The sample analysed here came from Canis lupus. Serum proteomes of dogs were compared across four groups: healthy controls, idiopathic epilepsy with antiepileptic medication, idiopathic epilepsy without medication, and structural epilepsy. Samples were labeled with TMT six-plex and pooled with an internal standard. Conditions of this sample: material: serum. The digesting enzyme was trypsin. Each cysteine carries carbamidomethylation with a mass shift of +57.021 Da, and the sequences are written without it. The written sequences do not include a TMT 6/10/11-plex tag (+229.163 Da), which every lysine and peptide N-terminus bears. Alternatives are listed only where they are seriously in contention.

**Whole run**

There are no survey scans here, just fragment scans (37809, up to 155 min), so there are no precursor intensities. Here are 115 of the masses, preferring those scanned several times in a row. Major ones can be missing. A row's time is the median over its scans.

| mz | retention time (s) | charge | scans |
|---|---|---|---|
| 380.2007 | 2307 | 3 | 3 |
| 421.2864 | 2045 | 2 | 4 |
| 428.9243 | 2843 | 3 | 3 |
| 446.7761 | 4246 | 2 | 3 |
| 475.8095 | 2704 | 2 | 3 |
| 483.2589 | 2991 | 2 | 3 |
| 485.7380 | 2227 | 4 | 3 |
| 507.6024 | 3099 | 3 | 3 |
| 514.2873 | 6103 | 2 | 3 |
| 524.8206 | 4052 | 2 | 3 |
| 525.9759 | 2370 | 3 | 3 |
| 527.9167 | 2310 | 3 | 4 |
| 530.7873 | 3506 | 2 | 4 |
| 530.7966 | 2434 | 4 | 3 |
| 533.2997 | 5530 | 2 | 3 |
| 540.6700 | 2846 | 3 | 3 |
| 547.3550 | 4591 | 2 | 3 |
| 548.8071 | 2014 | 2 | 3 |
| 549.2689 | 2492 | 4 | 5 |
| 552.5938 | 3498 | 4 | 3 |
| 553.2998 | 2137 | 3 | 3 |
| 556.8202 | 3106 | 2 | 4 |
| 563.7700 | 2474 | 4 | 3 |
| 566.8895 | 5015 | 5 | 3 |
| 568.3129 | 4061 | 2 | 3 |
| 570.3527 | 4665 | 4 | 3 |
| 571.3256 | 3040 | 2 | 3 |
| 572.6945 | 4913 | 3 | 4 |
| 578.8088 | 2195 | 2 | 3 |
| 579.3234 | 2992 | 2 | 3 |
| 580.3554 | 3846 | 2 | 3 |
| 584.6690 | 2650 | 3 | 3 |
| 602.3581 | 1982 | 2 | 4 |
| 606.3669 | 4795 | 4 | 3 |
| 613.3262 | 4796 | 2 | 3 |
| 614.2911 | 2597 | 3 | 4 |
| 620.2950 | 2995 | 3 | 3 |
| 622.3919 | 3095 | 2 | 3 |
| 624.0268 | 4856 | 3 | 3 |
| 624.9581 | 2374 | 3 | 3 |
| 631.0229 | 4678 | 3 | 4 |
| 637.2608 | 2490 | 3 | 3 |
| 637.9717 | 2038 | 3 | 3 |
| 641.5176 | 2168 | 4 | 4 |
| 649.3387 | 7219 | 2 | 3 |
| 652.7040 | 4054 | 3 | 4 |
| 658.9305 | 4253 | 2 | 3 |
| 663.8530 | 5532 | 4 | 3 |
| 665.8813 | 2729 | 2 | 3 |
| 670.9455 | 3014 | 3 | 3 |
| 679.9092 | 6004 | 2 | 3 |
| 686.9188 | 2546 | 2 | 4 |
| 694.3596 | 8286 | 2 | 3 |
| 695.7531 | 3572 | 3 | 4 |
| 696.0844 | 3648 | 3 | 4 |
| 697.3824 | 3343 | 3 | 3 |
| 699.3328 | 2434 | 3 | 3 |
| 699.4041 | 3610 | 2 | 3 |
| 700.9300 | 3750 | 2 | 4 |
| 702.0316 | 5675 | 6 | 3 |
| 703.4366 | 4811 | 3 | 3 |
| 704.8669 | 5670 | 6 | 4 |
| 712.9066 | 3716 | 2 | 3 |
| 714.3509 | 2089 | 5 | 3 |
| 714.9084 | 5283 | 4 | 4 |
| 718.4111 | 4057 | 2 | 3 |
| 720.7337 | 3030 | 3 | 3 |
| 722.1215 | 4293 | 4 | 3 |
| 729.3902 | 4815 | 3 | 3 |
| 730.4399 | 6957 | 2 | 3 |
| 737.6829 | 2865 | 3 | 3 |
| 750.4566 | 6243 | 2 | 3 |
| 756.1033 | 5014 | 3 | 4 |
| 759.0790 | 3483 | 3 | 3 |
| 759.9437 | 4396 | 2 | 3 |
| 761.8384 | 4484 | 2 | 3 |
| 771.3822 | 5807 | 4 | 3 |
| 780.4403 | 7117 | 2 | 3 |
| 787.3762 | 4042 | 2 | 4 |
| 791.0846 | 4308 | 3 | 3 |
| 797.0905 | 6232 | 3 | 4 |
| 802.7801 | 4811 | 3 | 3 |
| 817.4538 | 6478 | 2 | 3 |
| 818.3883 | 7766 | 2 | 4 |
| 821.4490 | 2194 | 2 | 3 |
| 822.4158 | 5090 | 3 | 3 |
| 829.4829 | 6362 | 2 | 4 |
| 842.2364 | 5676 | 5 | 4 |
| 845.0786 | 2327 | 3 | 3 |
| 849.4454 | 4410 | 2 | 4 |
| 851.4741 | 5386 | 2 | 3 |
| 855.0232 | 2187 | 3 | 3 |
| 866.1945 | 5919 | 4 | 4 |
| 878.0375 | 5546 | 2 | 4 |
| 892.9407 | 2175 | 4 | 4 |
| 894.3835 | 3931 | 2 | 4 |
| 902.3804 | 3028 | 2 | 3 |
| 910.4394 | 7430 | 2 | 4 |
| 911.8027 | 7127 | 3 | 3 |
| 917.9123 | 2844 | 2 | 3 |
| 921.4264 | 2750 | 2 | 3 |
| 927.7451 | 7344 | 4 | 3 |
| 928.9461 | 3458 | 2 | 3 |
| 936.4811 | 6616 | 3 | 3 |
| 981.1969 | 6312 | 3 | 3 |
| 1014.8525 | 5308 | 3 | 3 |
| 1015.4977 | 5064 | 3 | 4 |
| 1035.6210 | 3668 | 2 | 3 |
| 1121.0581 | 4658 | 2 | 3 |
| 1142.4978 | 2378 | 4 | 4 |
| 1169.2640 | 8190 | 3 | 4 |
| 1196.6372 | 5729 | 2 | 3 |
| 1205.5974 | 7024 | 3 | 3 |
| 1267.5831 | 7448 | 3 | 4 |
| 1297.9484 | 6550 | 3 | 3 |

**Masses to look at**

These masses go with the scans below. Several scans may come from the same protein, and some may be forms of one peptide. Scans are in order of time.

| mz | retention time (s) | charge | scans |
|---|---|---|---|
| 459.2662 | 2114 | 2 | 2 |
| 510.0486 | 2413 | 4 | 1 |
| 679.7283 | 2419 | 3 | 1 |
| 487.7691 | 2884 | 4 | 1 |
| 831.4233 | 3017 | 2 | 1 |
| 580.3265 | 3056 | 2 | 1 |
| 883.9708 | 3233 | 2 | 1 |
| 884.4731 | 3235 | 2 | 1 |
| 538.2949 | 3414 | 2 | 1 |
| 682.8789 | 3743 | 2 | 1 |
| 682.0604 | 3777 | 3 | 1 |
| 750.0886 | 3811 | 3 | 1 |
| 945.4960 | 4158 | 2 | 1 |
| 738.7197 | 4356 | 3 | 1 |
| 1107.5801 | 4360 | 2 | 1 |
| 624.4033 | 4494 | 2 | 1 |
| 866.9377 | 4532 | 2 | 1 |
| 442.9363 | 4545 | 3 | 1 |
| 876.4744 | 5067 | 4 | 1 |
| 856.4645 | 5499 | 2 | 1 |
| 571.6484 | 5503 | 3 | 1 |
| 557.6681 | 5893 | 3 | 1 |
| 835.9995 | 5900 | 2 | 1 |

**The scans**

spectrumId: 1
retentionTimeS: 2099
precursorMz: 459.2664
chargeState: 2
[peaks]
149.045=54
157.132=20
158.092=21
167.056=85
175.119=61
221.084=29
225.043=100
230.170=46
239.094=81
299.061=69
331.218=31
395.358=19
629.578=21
Likeliest peptide: unassigned

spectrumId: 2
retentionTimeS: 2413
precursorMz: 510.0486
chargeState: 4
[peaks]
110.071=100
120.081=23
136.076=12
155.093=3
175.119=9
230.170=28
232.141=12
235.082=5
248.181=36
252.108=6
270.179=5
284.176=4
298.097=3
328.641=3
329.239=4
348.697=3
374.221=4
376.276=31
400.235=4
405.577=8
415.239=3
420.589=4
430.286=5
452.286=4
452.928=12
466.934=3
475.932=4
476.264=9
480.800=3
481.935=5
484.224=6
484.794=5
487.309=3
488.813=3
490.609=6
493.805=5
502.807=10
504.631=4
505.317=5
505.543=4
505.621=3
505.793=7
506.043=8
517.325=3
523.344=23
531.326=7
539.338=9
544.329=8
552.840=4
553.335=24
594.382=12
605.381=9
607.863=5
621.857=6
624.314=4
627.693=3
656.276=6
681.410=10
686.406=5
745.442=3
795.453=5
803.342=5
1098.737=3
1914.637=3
Likeliest peptide: KTQSTTHNSAFK (confidence 0.99)
Assigned peaks: 376.276 y1, 523.344 y2, 594.382 y3, 681.410 y4, 795.453 y5, 452.286 b4^2, 502.807 b5^2, 553.335 b6^2, 621.857 b7^2, 452.928 b8^3, 481.935 b9^3, 505.621 b10^3, 493.805 b5-H2O^2, 544.329 b6-H2O^2, 505.543 p-H2O^4, 505.793 p-NH3^4, 252.108 int. HN, 110.071 H immonium, 120.081 F immonium, 230.170 whole tag, 506.043 p-NH3^4+i

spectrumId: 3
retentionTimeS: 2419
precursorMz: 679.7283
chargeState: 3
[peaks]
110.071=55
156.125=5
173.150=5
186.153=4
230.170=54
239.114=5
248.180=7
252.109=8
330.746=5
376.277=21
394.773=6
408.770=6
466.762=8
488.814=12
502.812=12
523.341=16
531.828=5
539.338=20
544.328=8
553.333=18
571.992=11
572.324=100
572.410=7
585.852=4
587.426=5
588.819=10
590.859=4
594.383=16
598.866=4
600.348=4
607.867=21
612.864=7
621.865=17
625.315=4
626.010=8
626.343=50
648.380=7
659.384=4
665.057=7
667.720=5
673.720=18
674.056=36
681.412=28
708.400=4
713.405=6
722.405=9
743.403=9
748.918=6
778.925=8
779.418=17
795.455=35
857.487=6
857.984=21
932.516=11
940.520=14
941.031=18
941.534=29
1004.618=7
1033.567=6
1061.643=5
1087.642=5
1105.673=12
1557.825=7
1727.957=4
The same neutral mass as scan 2, at another charge and at about the same time. The peaks in common include that scan's b5^2, b6^2, b7^2, y1, y2, y3, y4 and y5.
Likeliest peptide: KTQSTTHNSAFK (confidence 0.99)
Assigned peaks: 376.277 y1, 523.341 y2, 594.383 y3, 681.412 y4, 795.455 y5, 932.516 y6, 466.762 y6^2, 1033.567 y7, 587.426 b1, 408.770 b3^2, 1004.618 b5, 502.812 b5^2, 1105.673 b6, 553.333 b6^2, 621.865 b7^2, 722.405 b9^2, 1087.642 b6-H2O, 544.328 b6-H2O^2, 612.864 b7-H2O^2, 713.405 b9-H2O^2, 748.918 b10-H2O^2, 673.720 p-H2O^3, 674.056 p-NH3^3, 239.114 int. TH, 252.109 int. HN, 110.071 H immonium, 230.170 whole tag

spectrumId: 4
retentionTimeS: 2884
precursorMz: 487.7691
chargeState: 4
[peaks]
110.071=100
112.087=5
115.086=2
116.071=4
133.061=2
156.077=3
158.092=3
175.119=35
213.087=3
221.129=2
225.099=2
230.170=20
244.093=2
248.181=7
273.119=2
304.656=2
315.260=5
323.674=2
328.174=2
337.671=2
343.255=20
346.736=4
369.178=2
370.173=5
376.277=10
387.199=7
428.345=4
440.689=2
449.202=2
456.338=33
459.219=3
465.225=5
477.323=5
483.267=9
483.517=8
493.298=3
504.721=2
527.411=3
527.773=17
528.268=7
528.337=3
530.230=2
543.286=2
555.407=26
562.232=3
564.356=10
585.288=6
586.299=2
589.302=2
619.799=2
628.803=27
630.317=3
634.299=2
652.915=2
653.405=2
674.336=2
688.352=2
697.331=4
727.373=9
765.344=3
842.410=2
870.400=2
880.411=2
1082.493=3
Likeliest peptide: LLVHSDGNRPSGVPDR (confidence 0.75); alternatively none of these (confidence 0.25)
Assigned peaks: 175.119 y1, 387.199 y3, 543.286 y5, 630.317 y6, 727.373 y7, 527.773 y10^2, 585.288 y11^2, 628.803 y12^2, 697.331 y13^2, 465.225 y13^3, 343.255 b1, 456.338 b2, 555.407 b3, 346.736 b4^2, 158.092 y1-NH3, 273.119 y2-NH3, 370.173 y3-NH3, 619.799 y12-H2O^2, 315.260 a1, 428.345 a2, 527.411 a3, 483.267 p-H2O^4, 483.517 p-NH3^4, 213.087 int. PD, 225.099 int. HS, 328.174 int. GNR, 369.178 int. GVPD, 110.071 H immonium, 112.087 R-NH3 immonium, 230.170 whole tag

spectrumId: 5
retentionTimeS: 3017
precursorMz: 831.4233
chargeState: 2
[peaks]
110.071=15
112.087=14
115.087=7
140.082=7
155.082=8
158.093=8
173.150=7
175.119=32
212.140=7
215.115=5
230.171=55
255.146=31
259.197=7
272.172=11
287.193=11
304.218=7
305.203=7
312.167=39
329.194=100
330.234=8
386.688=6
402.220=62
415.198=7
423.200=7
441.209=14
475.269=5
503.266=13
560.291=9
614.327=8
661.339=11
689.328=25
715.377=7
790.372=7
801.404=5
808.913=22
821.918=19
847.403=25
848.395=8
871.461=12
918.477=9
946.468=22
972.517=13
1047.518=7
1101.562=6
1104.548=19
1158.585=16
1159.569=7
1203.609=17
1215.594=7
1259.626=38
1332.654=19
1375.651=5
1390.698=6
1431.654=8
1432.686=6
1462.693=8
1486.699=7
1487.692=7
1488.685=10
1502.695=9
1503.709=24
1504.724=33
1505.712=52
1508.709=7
Likeliest peptide: no confident match

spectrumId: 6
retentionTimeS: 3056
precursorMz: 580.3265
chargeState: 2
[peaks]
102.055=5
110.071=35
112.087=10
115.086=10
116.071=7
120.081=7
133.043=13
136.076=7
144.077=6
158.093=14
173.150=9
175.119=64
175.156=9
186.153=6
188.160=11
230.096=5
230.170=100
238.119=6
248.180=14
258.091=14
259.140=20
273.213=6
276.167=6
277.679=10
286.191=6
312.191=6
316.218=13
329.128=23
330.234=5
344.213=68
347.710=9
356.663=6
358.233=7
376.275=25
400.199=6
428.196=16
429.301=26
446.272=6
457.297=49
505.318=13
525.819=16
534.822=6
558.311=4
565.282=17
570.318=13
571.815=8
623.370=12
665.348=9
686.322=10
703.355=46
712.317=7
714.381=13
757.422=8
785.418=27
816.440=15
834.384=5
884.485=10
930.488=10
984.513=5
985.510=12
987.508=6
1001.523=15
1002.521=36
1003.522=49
Likeliest peptide: NIPCAVTR (confidence 0.99)
Assigned peaks: 175.119 y1, 276.167 y2, 446.272 y4, 703.355 y6, 816.440 y7, 344.213 b1, 457.297 b2, 714.381 b4, 785.418 b5, 884.485 b6, 158.093 y1-NH3, 259.140 y2-NH3, 686.322 y6-NH3, 316.218 a1, 429.301 a2, 757.422 a5, 571.815 p-NH3^2, 329.128 int. PCA, 428.196 int. PCAV, 112.087 R-NH3 immonium, 133.043 C(cam) immonium, 230.170 whole tag

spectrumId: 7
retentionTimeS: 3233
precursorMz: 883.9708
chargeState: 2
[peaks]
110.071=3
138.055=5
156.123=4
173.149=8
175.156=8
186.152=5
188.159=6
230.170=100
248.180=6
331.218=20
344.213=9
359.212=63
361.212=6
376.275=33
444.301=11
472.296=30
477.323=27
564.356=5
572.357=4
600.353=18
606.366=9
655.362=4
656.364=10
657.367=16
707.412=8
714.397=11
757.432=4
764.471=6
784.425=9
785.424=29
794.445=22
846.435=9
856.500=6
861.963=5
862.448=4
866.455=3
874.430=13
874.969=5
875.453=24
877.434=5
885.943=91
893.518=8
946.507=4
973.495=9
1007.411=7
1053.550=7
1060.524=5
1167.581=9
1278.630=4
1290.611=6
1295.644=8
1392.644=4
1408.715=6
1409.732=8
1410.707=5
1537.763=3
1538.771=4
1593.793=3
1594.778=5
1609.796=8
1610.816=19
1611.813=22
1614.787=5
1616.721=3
Likeliest peptide: EIQNCVSTETK (confidence 0.99)
Assigned peaks: 376.275 y1, 477.323 y2, 606.366 y3, 707.412 y4, 794.445 y5, 893.518 y6, 1053.550 y7, 1167.581 y8, 1295.644 y9, 1408.715 y10, 359.212 b1, 472.296 b2, 600.353 b3, 714.397 b4, 874.430 b5, 973.495 b6, 1060.524 b7, 1290.611 b9, 331.218 a1, 444.301 a2, 572.357 a3, 846.435 a5, 874.969 p-H2O^2, 875.453 p-NH3^2, 230.170 whole tag

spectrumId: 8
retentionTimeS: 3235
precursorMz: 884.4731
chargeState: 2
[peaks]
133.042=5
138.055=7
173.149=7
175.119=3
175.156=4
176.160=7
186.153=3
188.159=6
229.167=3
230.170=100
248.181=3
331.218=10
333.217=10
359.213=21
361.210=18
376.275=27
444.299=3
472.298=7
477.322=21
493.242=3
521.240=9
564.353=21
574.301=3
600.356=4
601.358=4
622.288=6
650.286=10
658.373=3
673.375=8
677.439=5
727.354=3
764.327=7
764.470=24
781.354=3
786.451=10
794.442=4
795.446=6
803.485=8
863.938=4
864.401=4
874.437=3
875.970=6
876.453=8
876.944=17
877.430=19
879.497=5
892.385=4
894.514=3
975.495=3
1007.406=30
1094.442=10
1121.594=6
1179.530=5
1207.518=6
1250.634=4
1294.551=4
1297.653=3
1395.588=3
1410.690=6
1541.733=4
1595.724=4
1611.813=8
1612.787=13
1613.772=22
Likeliest peptide: EIQNCVSTETK isolated at M+1 (confidence 0.99)
Assigned peaks: 376.275 y1, 477.322 y2, 794.442 y5, 359.213 b1, 472.298 b2, 600.356 b3, 874.437 b5, 331.218 a1, 444.299 a2, 133.042 C(cam) immonium, 230.170 whole tag, 601.358 b3+i, 795.446 y5+i

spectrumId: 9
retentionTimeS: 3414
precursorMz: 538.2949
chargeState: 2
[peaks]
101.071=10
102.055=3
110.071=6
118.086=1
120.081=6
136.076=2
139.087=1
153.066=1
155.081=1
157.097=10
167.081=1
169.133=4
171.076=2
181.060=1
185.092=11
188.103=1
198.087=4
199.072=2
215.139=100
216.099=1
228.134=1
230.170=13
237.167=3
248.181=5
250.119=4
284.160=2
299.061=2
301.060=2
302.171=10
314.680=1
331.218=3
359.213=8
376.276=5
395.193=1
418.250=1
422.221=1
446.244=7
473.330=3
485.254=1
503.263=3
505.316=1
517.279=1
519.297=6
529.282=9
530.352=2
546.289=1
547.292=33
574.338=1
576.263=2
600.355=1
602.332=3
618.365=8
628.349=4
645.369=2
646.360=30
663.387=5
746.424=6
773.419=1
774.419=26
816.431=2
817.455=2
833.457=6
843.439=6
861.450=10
Likeliest peptide: ESTVQSPV (confidence 0.99)
Assigned peaks: 118.086 y1, 215.139 y2, 302.171 y3, 359.213 b1, 446.244 b2, 547.292 b3, 646.360 b4, 774.419 b5, 861.450 b6, 284.160 y3-H2O, 628.349 b4-H2O, 843.439 b6-H2O, 331.218 a1, 418.250 a2, 519.297 a3, 618.365 a4, 746.424 a5, 833.457 a6, 157.097 int. SP-CO, 167.081 int. SP-H2O, 185.092 int. SP, 188.103 int. QS-CO, 198.087 int. QS-H2O, 216.099 int. QS, 228.134 int. VQ, 101.071 Q immonium, 102.055 E immonium, 230.170 whole tag

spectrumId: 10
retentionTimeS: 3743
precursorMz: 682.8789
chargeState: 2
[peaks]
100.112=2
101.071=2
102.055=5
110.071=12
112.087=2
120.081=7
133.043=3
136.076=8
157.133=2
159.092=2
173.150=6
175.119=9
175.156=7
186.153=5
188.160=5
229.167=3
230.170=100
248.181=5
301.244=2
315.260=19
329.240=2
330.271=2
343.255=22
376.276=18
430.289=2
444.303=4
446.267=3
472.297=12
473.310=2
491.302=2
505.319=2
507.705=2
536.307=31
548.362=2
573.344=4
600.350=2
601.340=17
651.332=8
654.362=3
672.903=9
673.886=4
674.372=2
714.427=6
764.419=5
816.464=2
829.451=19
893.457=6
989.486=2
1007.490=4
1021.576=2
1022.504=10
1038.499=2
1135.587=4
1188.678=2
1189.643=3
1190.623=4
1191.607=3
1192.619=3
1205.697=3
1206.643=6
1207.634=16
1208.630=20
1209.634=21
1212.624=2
Likeliest peptide: IEEIDCK (confidence 0.99)
Assigned peaks: 376.276 y1, 536.307 y2, 651.332 y3, 764.419 y4, 893.457 y5, 1022.504 y6, 343.255 b1, 472.297 b2, 601.340 b3, 714.427 b4, 829.451 b5, 989.486 b6, 315.260 a1, 444.303 a2, 573.344 a3, 674.372 p-NH3^2, 102.055 E immonium, 133.043 C(cam) immonium, 230.170 whole tag

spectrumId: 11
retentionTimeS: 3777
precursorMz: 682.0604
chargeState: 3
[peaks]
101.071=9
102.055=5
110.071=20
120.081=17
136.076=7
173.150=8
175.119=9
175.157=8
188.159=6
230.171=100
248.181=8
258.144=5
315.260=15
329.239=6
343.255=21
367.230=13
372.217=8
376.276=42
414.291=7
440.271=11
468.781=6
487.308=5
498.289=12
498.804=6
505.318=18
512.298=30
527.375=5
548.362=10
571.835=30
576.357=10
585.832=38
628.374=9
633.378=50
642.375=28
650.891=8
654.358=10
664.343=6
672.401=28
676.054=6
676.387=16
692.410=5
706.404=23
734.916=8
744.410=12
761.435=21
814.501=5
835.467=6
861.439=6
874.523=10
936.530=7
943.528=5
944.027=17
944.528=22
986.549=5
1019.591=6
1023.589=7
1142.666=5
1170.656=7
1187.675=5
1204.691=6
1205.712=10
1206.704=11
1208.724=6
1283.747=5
Likeliest peptide: KYEGSFLQGAEK (confidence 0.99)
Assigned peaks: 376.276 y1, 505.318 y2, 576.357 y3, 633.378 y4, 761.435 y5, 874.523 y6, 440.271 b3^2, 468.781 b4^2, 1023.589 b5, 512.298 b5^2, 1170.656 b6, 585.832 b6^2, 1283.747 b7, 642.375 b7^2, 706.404 b8^2, 734.916 b9^2, 487.308 y2-H2O, 744.410 y5-NH3, 372.217 y5-H2O^2, 1142.666 a6, 676.054 p-H2O^3, 676.387 p-NH3^3, 101.071 Q immonium, 102.055 E immonium, 120.081 F immonium, 136.076 Y immonium, 230.171 whole tag

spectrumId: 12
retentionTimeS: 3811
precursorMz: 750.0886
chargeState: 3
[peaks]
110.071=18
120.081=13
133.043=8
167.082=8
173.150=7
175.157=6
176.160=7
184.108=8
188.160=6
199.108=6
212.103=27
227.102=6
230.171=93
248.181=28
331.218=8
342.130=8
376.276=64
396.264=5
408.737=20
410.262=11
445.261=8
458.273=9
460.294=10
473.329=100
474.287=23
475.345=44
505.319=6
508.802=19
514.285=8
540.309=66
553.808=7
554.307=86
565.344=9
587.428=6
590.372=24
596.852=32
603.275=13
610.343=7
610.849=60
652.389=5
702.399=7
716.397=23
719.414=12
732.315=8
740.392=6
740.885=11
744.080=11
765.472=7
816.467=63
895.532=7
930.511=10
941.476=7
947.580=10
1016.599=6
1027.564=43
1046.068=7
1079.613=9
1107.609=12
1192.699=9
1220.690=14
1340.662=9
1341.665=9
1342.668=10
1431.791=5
Likeliest peptide: KTMQCLPNPEDVK isolated at M+1 (confidence 0.99)
Assigned peaks: 376.276 y1, 475.345 y2, 590.372 y3, 719.414 y4, 816.467 y5, 408.737 y5^2, 930.511 y6, 1027.564 y7, 514.285 y7^2, 587.428 b1, 410.262 b3^2, 947.580 b4, 474.287 b4^2, 1107.609 b5, 554.307 b5^2, 1220.690 b6, 610.849 b6^2, 1431.791 b8, 716.397 b8^2, 1079.613 a5, 1192.699 a6, 744.080 p-NH3^3, 184.108 int. PN-CO, 199.108 int. PE-CO, 212.103 int. PN, 227.102 int. PE, 342.130 int. PED, 133.043 C(cam) immonium, 230.171 whole tag

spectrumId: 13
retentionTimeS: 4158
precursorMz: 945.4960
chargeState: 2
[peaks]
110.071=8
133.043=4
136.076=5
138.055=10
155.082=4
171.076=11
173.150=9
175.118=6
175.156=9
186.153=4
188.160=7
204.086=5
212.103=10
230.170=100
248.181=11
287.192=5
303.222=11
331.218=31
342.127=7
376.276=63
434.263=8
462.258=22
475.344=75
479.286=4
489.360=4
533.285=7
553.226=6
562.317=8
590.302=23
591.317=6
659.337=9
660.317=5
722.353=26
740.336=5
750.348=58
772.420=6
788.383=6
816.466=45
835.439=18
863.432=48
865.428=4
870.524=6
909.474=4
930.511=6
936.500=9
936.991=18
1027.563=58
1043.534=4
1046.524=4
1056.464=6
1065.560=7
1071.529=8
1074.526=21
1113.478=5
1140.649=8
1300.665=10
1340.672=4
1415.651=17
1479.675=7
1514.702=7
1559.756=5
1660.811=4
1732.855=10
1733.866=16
Likeliest peptide: TMQCLPNPEDVK (confidence 0.99)
Assigned peaks: 376.276 y1, 475.344 y2, 816.466 y5, 930.511 y6, 1027.563 y7, 1140.649 y8, 331.218 b1, 462.258 b2, 750.348 b4, 863.432 b5, 1074.526 b7, 1415.651 b10, 303.222 a1, 434.263 a2, 562.317 a3, 722.353 a4, 835.439 a5, 936.500 p-H2O^2, 936.991 p-NH3^2, 212.103 int. PN, 342.127 int. PED, 553.226 int. PNPED, 133.043 C(cam) immonium, 230.170 whole tag

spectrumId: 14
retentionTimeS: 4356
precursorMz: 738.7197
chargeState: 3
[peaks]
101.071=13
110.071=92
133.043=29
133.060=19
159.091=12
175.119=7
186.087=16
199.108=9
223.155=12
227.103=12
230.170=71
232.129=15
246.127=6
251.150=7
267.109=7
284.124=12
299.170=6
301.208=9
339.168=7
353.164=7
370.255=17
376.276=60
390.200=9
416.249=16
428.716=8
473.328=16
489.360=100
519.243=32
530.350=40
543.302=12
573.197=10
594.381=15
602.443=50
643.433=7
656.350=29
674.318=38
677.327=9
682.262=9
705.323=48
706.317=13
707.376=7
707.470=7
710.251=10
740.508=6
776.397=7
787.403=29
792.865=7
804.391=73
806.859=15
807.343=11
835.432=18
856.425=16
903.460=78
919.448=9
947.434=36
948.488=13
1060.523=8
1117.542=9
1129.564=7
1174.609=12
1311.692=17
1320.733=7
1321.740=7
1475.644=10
Likeliest peptide: CEWVVPEGCEHILK (confidence 0.99)
Assigned peaks: 376.276 y1, 489.360 y2, 602.443 y3, 370.255 y4^2, 543.302 y7^2, 1311.692 y9, 656.350 y9^2, 390.200 b1, 519.243 b2, 705.323 b3, 804.391 b4, 903.460 b5, 1129.564 b7, 1475.644 b10, 806.859 b11^2, 677.327 a3, 776.397 a4, 199.108 int. PE-CO, 223.155 int. HI-CO, 227.103 int. PE, 251.150 int. HI, 267.109 int. EH, 284.124 int. PEG, 573.197 int. PEGCE, 710.251 int. PEGCEH, 110.071 H immonium, 133.043 C(cam) immonium, 159.091 W immonium, 230.170 whole tag

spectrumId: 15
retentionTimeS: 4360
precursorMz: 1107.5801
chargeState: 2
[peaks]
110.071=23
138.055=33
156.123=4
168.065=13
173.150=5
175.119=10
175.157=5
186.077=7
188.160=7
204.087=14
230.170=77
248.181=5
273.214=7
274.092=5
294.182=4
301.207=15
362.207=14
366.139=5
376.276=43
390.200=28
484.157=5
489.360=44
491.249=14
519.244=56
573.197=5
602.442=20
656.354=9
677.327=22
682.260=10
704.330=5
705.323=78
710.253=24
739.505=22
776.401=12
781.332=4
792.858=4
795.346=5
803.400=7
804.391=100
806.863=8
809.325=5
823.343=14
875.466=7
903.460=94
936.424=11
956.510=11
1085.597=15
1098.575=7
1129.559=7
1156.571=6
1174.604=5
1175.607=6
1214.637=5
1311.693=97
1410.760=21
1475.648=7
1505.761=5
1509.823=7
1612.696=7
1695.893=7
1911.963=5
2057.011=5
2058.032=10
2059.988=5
Same neutral mass as scan 14, in a different charge state and at about the same time. Recurring here: that scan's b7, b10, b11^2, y1, y2, y3, y9 and y9^2.
Likeliest peptide: CEWVVPEGCEHILK (confidence 0.99)
Assigned peaks: 376.276 y1, 489.360 y2, 602.442 y3, 739.505 y4, 1085.597 y7, 1214.637 y8, 1311.693 y9, 656.354 y9^2, 1410.760 y10, 1509.823 y11, 1695.893 y12, 390.200 b1, 519.244 b2, 705.323 b3, 804.391 b4, 903.460 b5, 1129.559 b7, 1475.648 b10, 1612.696 b11, 806.863 b11^2, 362.207 a1, 491.249 a2, 677.327 a3, 776.401 a4, 875.466 a5, 1098.575 p-H2O^2, 484.157 int. GCEH, 573.197 int. PEGCE, 710.253 int. PEGCEH, 110.071 H immonium, 230.170 whole tag

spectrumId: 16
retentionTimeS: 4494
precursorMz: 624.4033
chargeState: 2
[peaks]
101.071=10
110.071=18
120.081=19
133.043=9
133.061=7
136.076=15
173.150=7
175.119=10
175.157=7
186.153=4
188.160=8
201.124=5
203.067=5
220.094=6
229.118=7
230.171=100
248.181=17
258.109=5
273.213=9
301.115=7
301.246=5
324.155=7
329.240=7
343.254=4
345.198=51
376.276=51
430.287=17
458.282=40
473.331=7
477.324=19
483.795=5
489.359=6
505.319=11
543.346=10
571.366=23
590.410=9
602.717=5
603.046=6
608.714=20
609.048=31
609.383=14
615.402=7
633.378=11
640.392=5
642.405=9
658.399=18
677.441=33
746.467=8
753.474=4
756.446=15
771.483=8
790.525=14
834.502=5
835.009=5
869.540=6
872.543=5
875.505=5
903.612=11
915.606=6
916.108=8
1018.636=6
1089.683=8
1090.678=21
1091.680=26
Likeliest peptide: DLISLTK (confidence 0.99)
Assigned peaks: 376.276 y1, 477.324 y2, 590.410 y3, 677.441 y4, 790.525 y5, 903.612 y6, 345.198 b1, 458.282 b2, 571.366 b3, 658.399 b4, 771.483 b5, 640.392 b4-H2O, 753.474 b5-H2O, 430.287 a2, 615.402 p-H2O^2, 230.171 whole tag

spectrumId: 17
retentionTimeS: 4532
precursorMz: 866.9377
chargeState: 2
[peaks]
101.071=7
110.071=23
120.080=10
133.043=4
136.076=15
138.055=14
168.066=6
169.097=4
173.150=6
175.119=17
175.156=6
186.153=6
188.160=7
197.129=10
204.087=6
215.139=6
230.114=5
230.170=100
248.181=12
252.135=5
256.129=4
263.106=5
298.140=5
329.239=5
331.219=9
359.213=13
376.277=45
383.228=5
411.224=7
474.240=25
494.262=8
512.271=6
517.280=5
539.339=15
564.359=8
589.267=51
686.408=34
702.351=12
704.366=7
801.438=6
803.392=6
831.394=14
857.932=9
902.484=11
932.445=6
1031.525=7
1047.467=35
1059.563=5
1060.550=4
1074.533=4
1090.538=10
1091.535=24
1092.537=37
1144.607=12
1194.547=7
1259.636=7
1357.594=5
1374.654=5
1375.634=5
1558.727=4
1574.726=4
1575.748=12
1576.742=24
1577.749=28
Likeliest peptide: EDDLETDFYK (confidence 0.99)
Assigned peaks: 376.277 y1, 539.339 y2, 686.408 y3, 801.438 y4, 902.484 y5, 1031.525 y6, 1144.607 y7, 1259.636 y8, 1374.654 y9, 359.213 b1, 474.240 b2, 589.267 b3, 702.351 b4, 831.394 b5, 932.445 b6, 1047.467 b7, 1194.547 b8, 1357.594 b9, 331.219 a1, 857.932 p-H2O^2, 120.080 F immonium, 136.076 Y immonium, 230.170 whole tag

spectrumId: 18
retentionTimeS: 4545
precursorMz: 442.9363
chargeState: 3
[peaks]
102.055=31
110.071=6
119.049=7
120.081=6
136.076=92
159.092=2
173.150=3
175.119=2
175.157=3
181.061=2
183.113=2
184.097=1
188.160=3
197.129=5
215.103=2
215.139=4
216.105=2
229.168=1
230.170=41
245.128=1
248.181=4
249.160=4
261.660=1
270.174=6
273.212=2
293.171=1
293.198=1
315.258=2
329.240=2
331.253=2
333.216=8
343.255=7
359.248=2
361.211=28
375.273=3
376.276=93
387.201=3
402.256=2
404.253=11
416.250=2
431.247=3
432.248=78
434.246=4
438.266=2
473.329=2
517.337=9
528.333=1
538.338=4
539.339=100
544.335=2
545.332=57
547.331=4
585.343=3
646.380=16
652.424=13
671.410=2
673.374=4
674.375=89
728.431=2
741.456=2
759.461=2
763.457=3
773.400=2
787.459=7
Likeliest peptide: MALEIYK isolated at M+1 (confidence 0.99)
Assigned peaks: 376.276 y1, 539.339 y2, 270.174 y2^2, 652.424 y3, 361.211 b1, 432.248 b2, 545.332 b3, 674.375 b4, 787.459 b5, 359.248 y1-NH3, 261.660 y2-NH3^2, 763.457 y4-H2O, 333.216 a1, 404.253 a2, 517.337 a3, 646.380 a4, 759.461 a5, 102.055 E immonium, 136.076 Y immonium, 230.170 whole tag

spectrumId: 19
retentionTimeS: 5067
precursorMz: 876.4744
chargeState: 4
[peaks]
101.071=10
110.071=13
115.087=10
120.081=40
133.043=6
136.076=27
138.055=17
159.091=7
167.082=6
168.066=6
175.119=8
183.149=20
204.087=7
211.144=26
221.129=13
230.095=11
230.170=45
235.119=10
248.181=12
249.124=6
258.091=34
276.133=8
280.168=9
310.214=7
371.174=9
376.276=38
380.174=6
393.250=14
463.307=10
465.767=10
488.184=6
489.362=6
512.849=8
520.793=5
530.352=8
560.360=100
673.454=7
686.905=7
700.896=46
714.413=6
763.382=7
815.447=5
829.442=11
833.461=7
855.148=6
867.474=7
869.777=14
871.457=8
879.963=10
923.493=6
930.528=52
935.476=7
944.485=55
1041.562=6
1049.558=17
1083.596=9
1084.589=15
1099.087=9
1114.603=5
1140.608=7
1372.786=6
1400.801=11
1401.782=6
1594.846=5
Likeliest peptide: SILRPSQFGGQPCTEPLVTFQPCIPSK (confidence 0.90)
Assigned peaks: 376.276 y1, 463.307 y2, 560.360 y3, 673.454 y4, 930.528 y6, 465.767 y6^2, 923.493 y14^2, 1400.801 b11, 700.896 b11^2, 829.442 b13^2, 879.963 b14^2, 944.485 b15^2, 1049.558 b17^2, 1099.087 b18^2, 1041.562 y7-NH3, 520.793 y7-H2O^2, 871.457 b14-NH3^2, 935.476 b15-H2O^2, 1140.608 b19-H2O^2, 1372.786 a11, 183.149 int. PL-CO, 211.144 int. PL, 221.129 int. TF-CO, 230.095 int. PC-CO, 249.124 int. TF, 258.091 int. PC, 276.133 int. QF, 310.214 int. PLV, 371.174 int. PCI, 488.184 int. PCTE, 101.071 Q immonium, 120.081 F immonium, 133.043 C(cam) immonium, 230.170 whole tag

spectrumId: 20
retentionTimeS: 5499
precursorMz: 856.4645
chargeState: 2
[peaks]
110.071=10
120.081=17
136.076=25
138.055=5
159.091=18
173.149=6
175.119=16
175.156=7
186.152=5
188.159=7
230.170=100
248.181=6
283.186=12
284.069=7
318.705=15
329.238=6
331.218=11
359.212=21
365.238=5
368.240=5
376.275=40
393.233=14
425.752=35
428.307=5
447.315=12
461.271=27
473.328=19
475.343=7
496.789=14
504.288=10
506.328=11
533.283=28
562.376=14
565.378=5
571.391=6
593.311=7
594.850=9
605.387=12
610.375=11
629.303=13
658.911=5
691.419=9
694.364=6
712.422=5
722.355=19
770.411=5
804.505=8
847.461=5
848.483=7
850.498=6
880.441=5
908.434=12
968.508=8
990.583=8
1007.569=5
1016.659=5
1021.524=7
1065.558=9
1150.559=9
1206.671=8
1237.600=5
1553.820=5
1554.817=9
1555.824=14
Likeliest peptide: EFSEWLESVK (confidence 0.90)
Assigned peaks: 376.275 y1, 475.343 y2, 562.376 y3, 691.419 y4, 804.505 y5, 990.583 y6, 359.212 b1, 593.311 b3, 722.355 b4, 908.434 b5, 1021.524 b6, 1150.559 b7, 1237.600 b8, 331.218 a1, 694.364 a4, 880.441 a5, 847.461 p-H2O^2, 120.081 F immonium, 159.091 W immonium, 230.170 whole tag

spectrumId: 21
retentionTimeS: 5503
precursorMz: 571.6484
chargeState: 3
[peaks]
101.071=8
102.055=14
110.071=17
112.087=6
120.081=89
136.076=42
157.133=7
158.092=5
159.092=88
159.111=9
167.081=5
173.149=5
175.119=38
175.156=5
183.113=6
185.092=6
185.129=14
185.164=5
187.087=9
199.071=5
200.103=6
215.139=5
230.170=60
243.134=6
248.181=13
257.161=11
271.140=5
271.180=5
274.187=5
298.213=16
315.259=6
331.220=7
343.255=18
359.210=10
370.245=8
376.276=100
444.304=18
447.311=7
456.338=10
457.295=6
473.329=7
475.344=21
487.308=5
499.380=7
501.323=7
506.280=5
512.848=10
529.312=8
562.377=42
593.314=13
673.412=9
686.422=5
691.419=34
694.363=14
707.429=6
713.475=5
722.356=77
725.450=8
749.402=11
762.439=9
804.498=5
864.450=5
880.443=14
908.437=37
Likeliest peptide: EFSEWLESVK isolated at M+1 (confidence 0.99)
Assigned peaks: 376.276 y1, 475.344 y2, 562.377 y3, 691.419 y4, 804.498 y5, 359.210 b1, 506.280 b2, 593.314 b3, 722.356 b4, 908.437 b5, 673.412 y4-H2O, 331.220 a1, 694.363 a4, 880.443 a5, 215.139 int. LE-CO, 243.134 int. LE, 102.055 E immonium, 120.081 F immonium, 159.092 W immonium, 230.170 whole tag

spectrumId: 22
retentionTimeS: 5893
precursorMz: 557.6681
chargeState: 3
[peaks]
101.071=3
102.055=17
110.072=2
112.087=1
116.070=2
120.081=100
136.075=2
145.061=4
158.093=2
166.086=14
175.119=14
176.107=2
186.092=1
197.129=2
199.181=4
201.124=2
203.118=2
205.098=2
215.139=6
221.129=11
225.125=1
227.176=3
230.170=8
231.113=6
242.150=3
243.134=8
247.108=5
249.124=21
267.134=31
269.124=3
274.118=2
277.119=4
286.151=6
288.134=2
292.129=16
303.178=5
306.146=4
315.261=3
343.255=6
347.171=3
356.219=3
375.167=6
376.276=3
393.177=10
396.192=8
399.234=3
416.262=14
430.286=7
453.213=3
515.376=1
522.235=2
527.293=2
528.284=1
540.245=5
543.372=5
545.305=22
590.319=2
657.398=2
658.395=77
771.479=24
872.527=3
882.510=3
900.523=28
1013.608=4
Likeliest peptide: LSLDIELLELQR (confidence 0.99)
Assigned peaks: 175.119 y1, 303.178 y2, 416.262 y3, 545.305 y4, 343.255 b1, 430.286 b2, 543.372 b3, 658.395 b4, 771.479 b5, 900.523 b6, 1013.608 b7, 158.093 y1-NH3, 286.151 y2-NH3, 399.234 y3-NH3, 527.293 y4-H2O, 882.510 b6-H2O, 315.261 a1, 515.376 a3, 872.527 a6, 199.181 int. LL-CO, 201.124 int. SL, 215.139 int. IE-CO, 225.125 int. IE-H2O, 227.176 int. LL, 242.150 int. LQ, 243.134 int. IE, 356.219 int. IEL, 101.071 Q immonium, 102.055 E immonium, 112.087 R-NH3 immonium, 230.170 whole tag

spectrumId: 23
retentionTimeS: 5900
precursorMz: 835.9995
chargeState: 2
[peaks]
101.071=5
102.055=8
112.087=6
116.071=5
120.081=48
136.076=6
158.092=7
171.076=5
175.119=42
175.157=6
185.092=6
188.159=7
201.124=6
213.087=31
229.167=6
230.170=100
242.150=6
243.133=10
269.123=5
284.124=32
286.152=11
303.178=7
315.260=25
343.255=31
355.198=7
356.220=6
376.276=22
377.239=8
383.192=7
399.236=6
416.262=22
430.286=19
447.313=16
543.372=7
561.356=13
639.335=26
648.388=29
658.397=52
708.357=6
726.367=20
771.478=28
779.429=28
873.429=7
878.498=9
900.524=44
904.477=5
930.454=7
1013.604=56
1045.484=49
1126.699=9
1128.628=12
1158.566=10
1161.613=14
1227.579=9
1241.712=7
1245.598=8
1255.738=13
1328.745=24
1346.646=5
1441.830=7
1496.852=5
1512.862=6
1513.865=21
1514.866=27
The same neutral mass as scan 22, at another charge and at about the same time. Shared peaks include that scan's b3, b4, b5, b6, b7, y1, y2 and y3.
Likeliest peptide: LSLDIELLELQR (confidence 0.99)
Assigned peaks: 175.119 y1, 303.178 y2, 416.262 y3, 1128.628 y9, 1241.712 y10, 1328.745 y11, 343.255 b1, 430.286 b2, 543.372 b3, 658.397 b4, 771.478 b5, 900.524 b6, 1013.604 b7, 1126.699 b8, 1255.738 b9, 158.092 y1-NH3, 286.152 y2-NH3, 399.236 y3-NH3, 377.239 y6-H2O^2, 315.260 a1, 356.220 int. IEL, 101.071 Q immonium, 102.055 E immonium, 112.087 R-NH3 immonium, 230.170 whole tag

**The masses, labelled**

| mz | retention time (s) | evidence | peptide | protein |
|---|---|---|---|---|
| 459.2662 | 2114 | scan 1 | unlabelled | - |
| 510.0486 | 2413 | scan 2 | KTQSTTHNSAFK | Complement component C6 (A0A8I3MKJ7) |
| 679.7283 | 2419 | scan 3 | KTQSTTHNSAFK | Complement component C6 (A0A8I3MKJ7) |
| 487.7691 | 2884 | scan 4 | LLVHSDGNRPSGVPDR (uncertain) | - |
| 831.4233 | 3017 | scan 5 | unlabelled | - |
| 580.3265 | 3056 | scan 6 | NIPCAVTR | Complement component C6 (A0A8I3MKJ7) |
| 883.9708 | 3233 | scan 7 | EIQNCVSTETK | Complement component C6 (A0A8I3MKJ7) |
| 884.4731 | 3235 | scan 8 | EIQNCVSTETK isolated at M+1 | Complement component C6 (A0A8I3MKJ7) |
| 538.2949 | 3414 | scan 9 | ESTVQSPV | Complement component 4 binding protein alpha (A0A8C0YYV5) |
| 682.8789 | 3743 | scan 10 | IEEIDCK | Complement component C6 (A0A8I3MKJ7) |
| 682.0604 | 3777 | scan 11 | KYEGSFLQGAEK | Complement component C6 (A0A8I3MKJ7) |
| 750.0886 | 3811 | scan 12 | KTMQCLPNPEDVK isolated at M+1 | Complement component 4 binding protein alpha (A0A8C0YYV5) |
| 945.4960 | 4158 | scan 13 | TMQCLPNPEDVK | Complement component 4 binding protein alpha (A0A8C0YYV5) |
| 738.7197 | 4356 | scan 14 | CEWVVPEGCEHILK | Complement component 4 binding protein alpha (A0A8C0YYV5) |
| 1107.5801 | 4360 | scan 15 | CEWVVPEGCEHILK | Complement component 4 binding protein alpha (A0A8C0YYV5) |
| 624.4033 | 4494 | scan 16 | DLISLTK | Complement component C6 (A0A8I3MKJ7) |
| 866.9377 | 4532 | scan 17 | EDDLETDFYK | Complement component C6 (A0A8I3MKJ7) |
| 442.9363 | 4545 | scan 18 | MALEIYK isolated at M+1 | Complement component 4 binding protein alpha (A0A8C0YYV5) |
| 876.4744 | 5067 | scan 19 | SILRPSQFGGQPCTEPLVTFQPCIPSK | Complement component C6 (A0A8I3MKJ7) |
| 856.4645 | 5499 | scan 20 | EFSEWLESVK | Complement component C6 (A0A8I3MKJ7) |
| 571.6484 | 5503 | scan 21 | EFSEWLESVK isolated at M+1 | Complement component C6 (A0A8I3MKJ7) |
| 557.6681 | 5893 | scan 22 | LSLDIELLELQR | Complement component 4 binding protein alpha (A0A8C0YYV5) |
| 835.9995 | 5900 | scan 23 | LSLDIELLELQR | Complement component 4 binding protein alpha (A0A8C0YYV5) |

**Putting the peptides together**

- Scans 2, 3, 6, 7, 8, 10, 11, 16, 17, 19, 20 and 21: 9 peptides of Complement component C6 (C6, A0A8I3MKJ7). These scans cover residues 125-151, 155-161, 269-285, 311-322, 417-427, 450-461, 490-499 and 518-525 of its 956 residues.
- Scans 9, 12, 13, 14, 15, 18, 22 and 23: 6 peptides of Complement component 4 binding protein alpha (LOC100855476, A0A8C0YYV5). These scans cover residues 547-560, 563-594 and 599-606 of its 606 residues.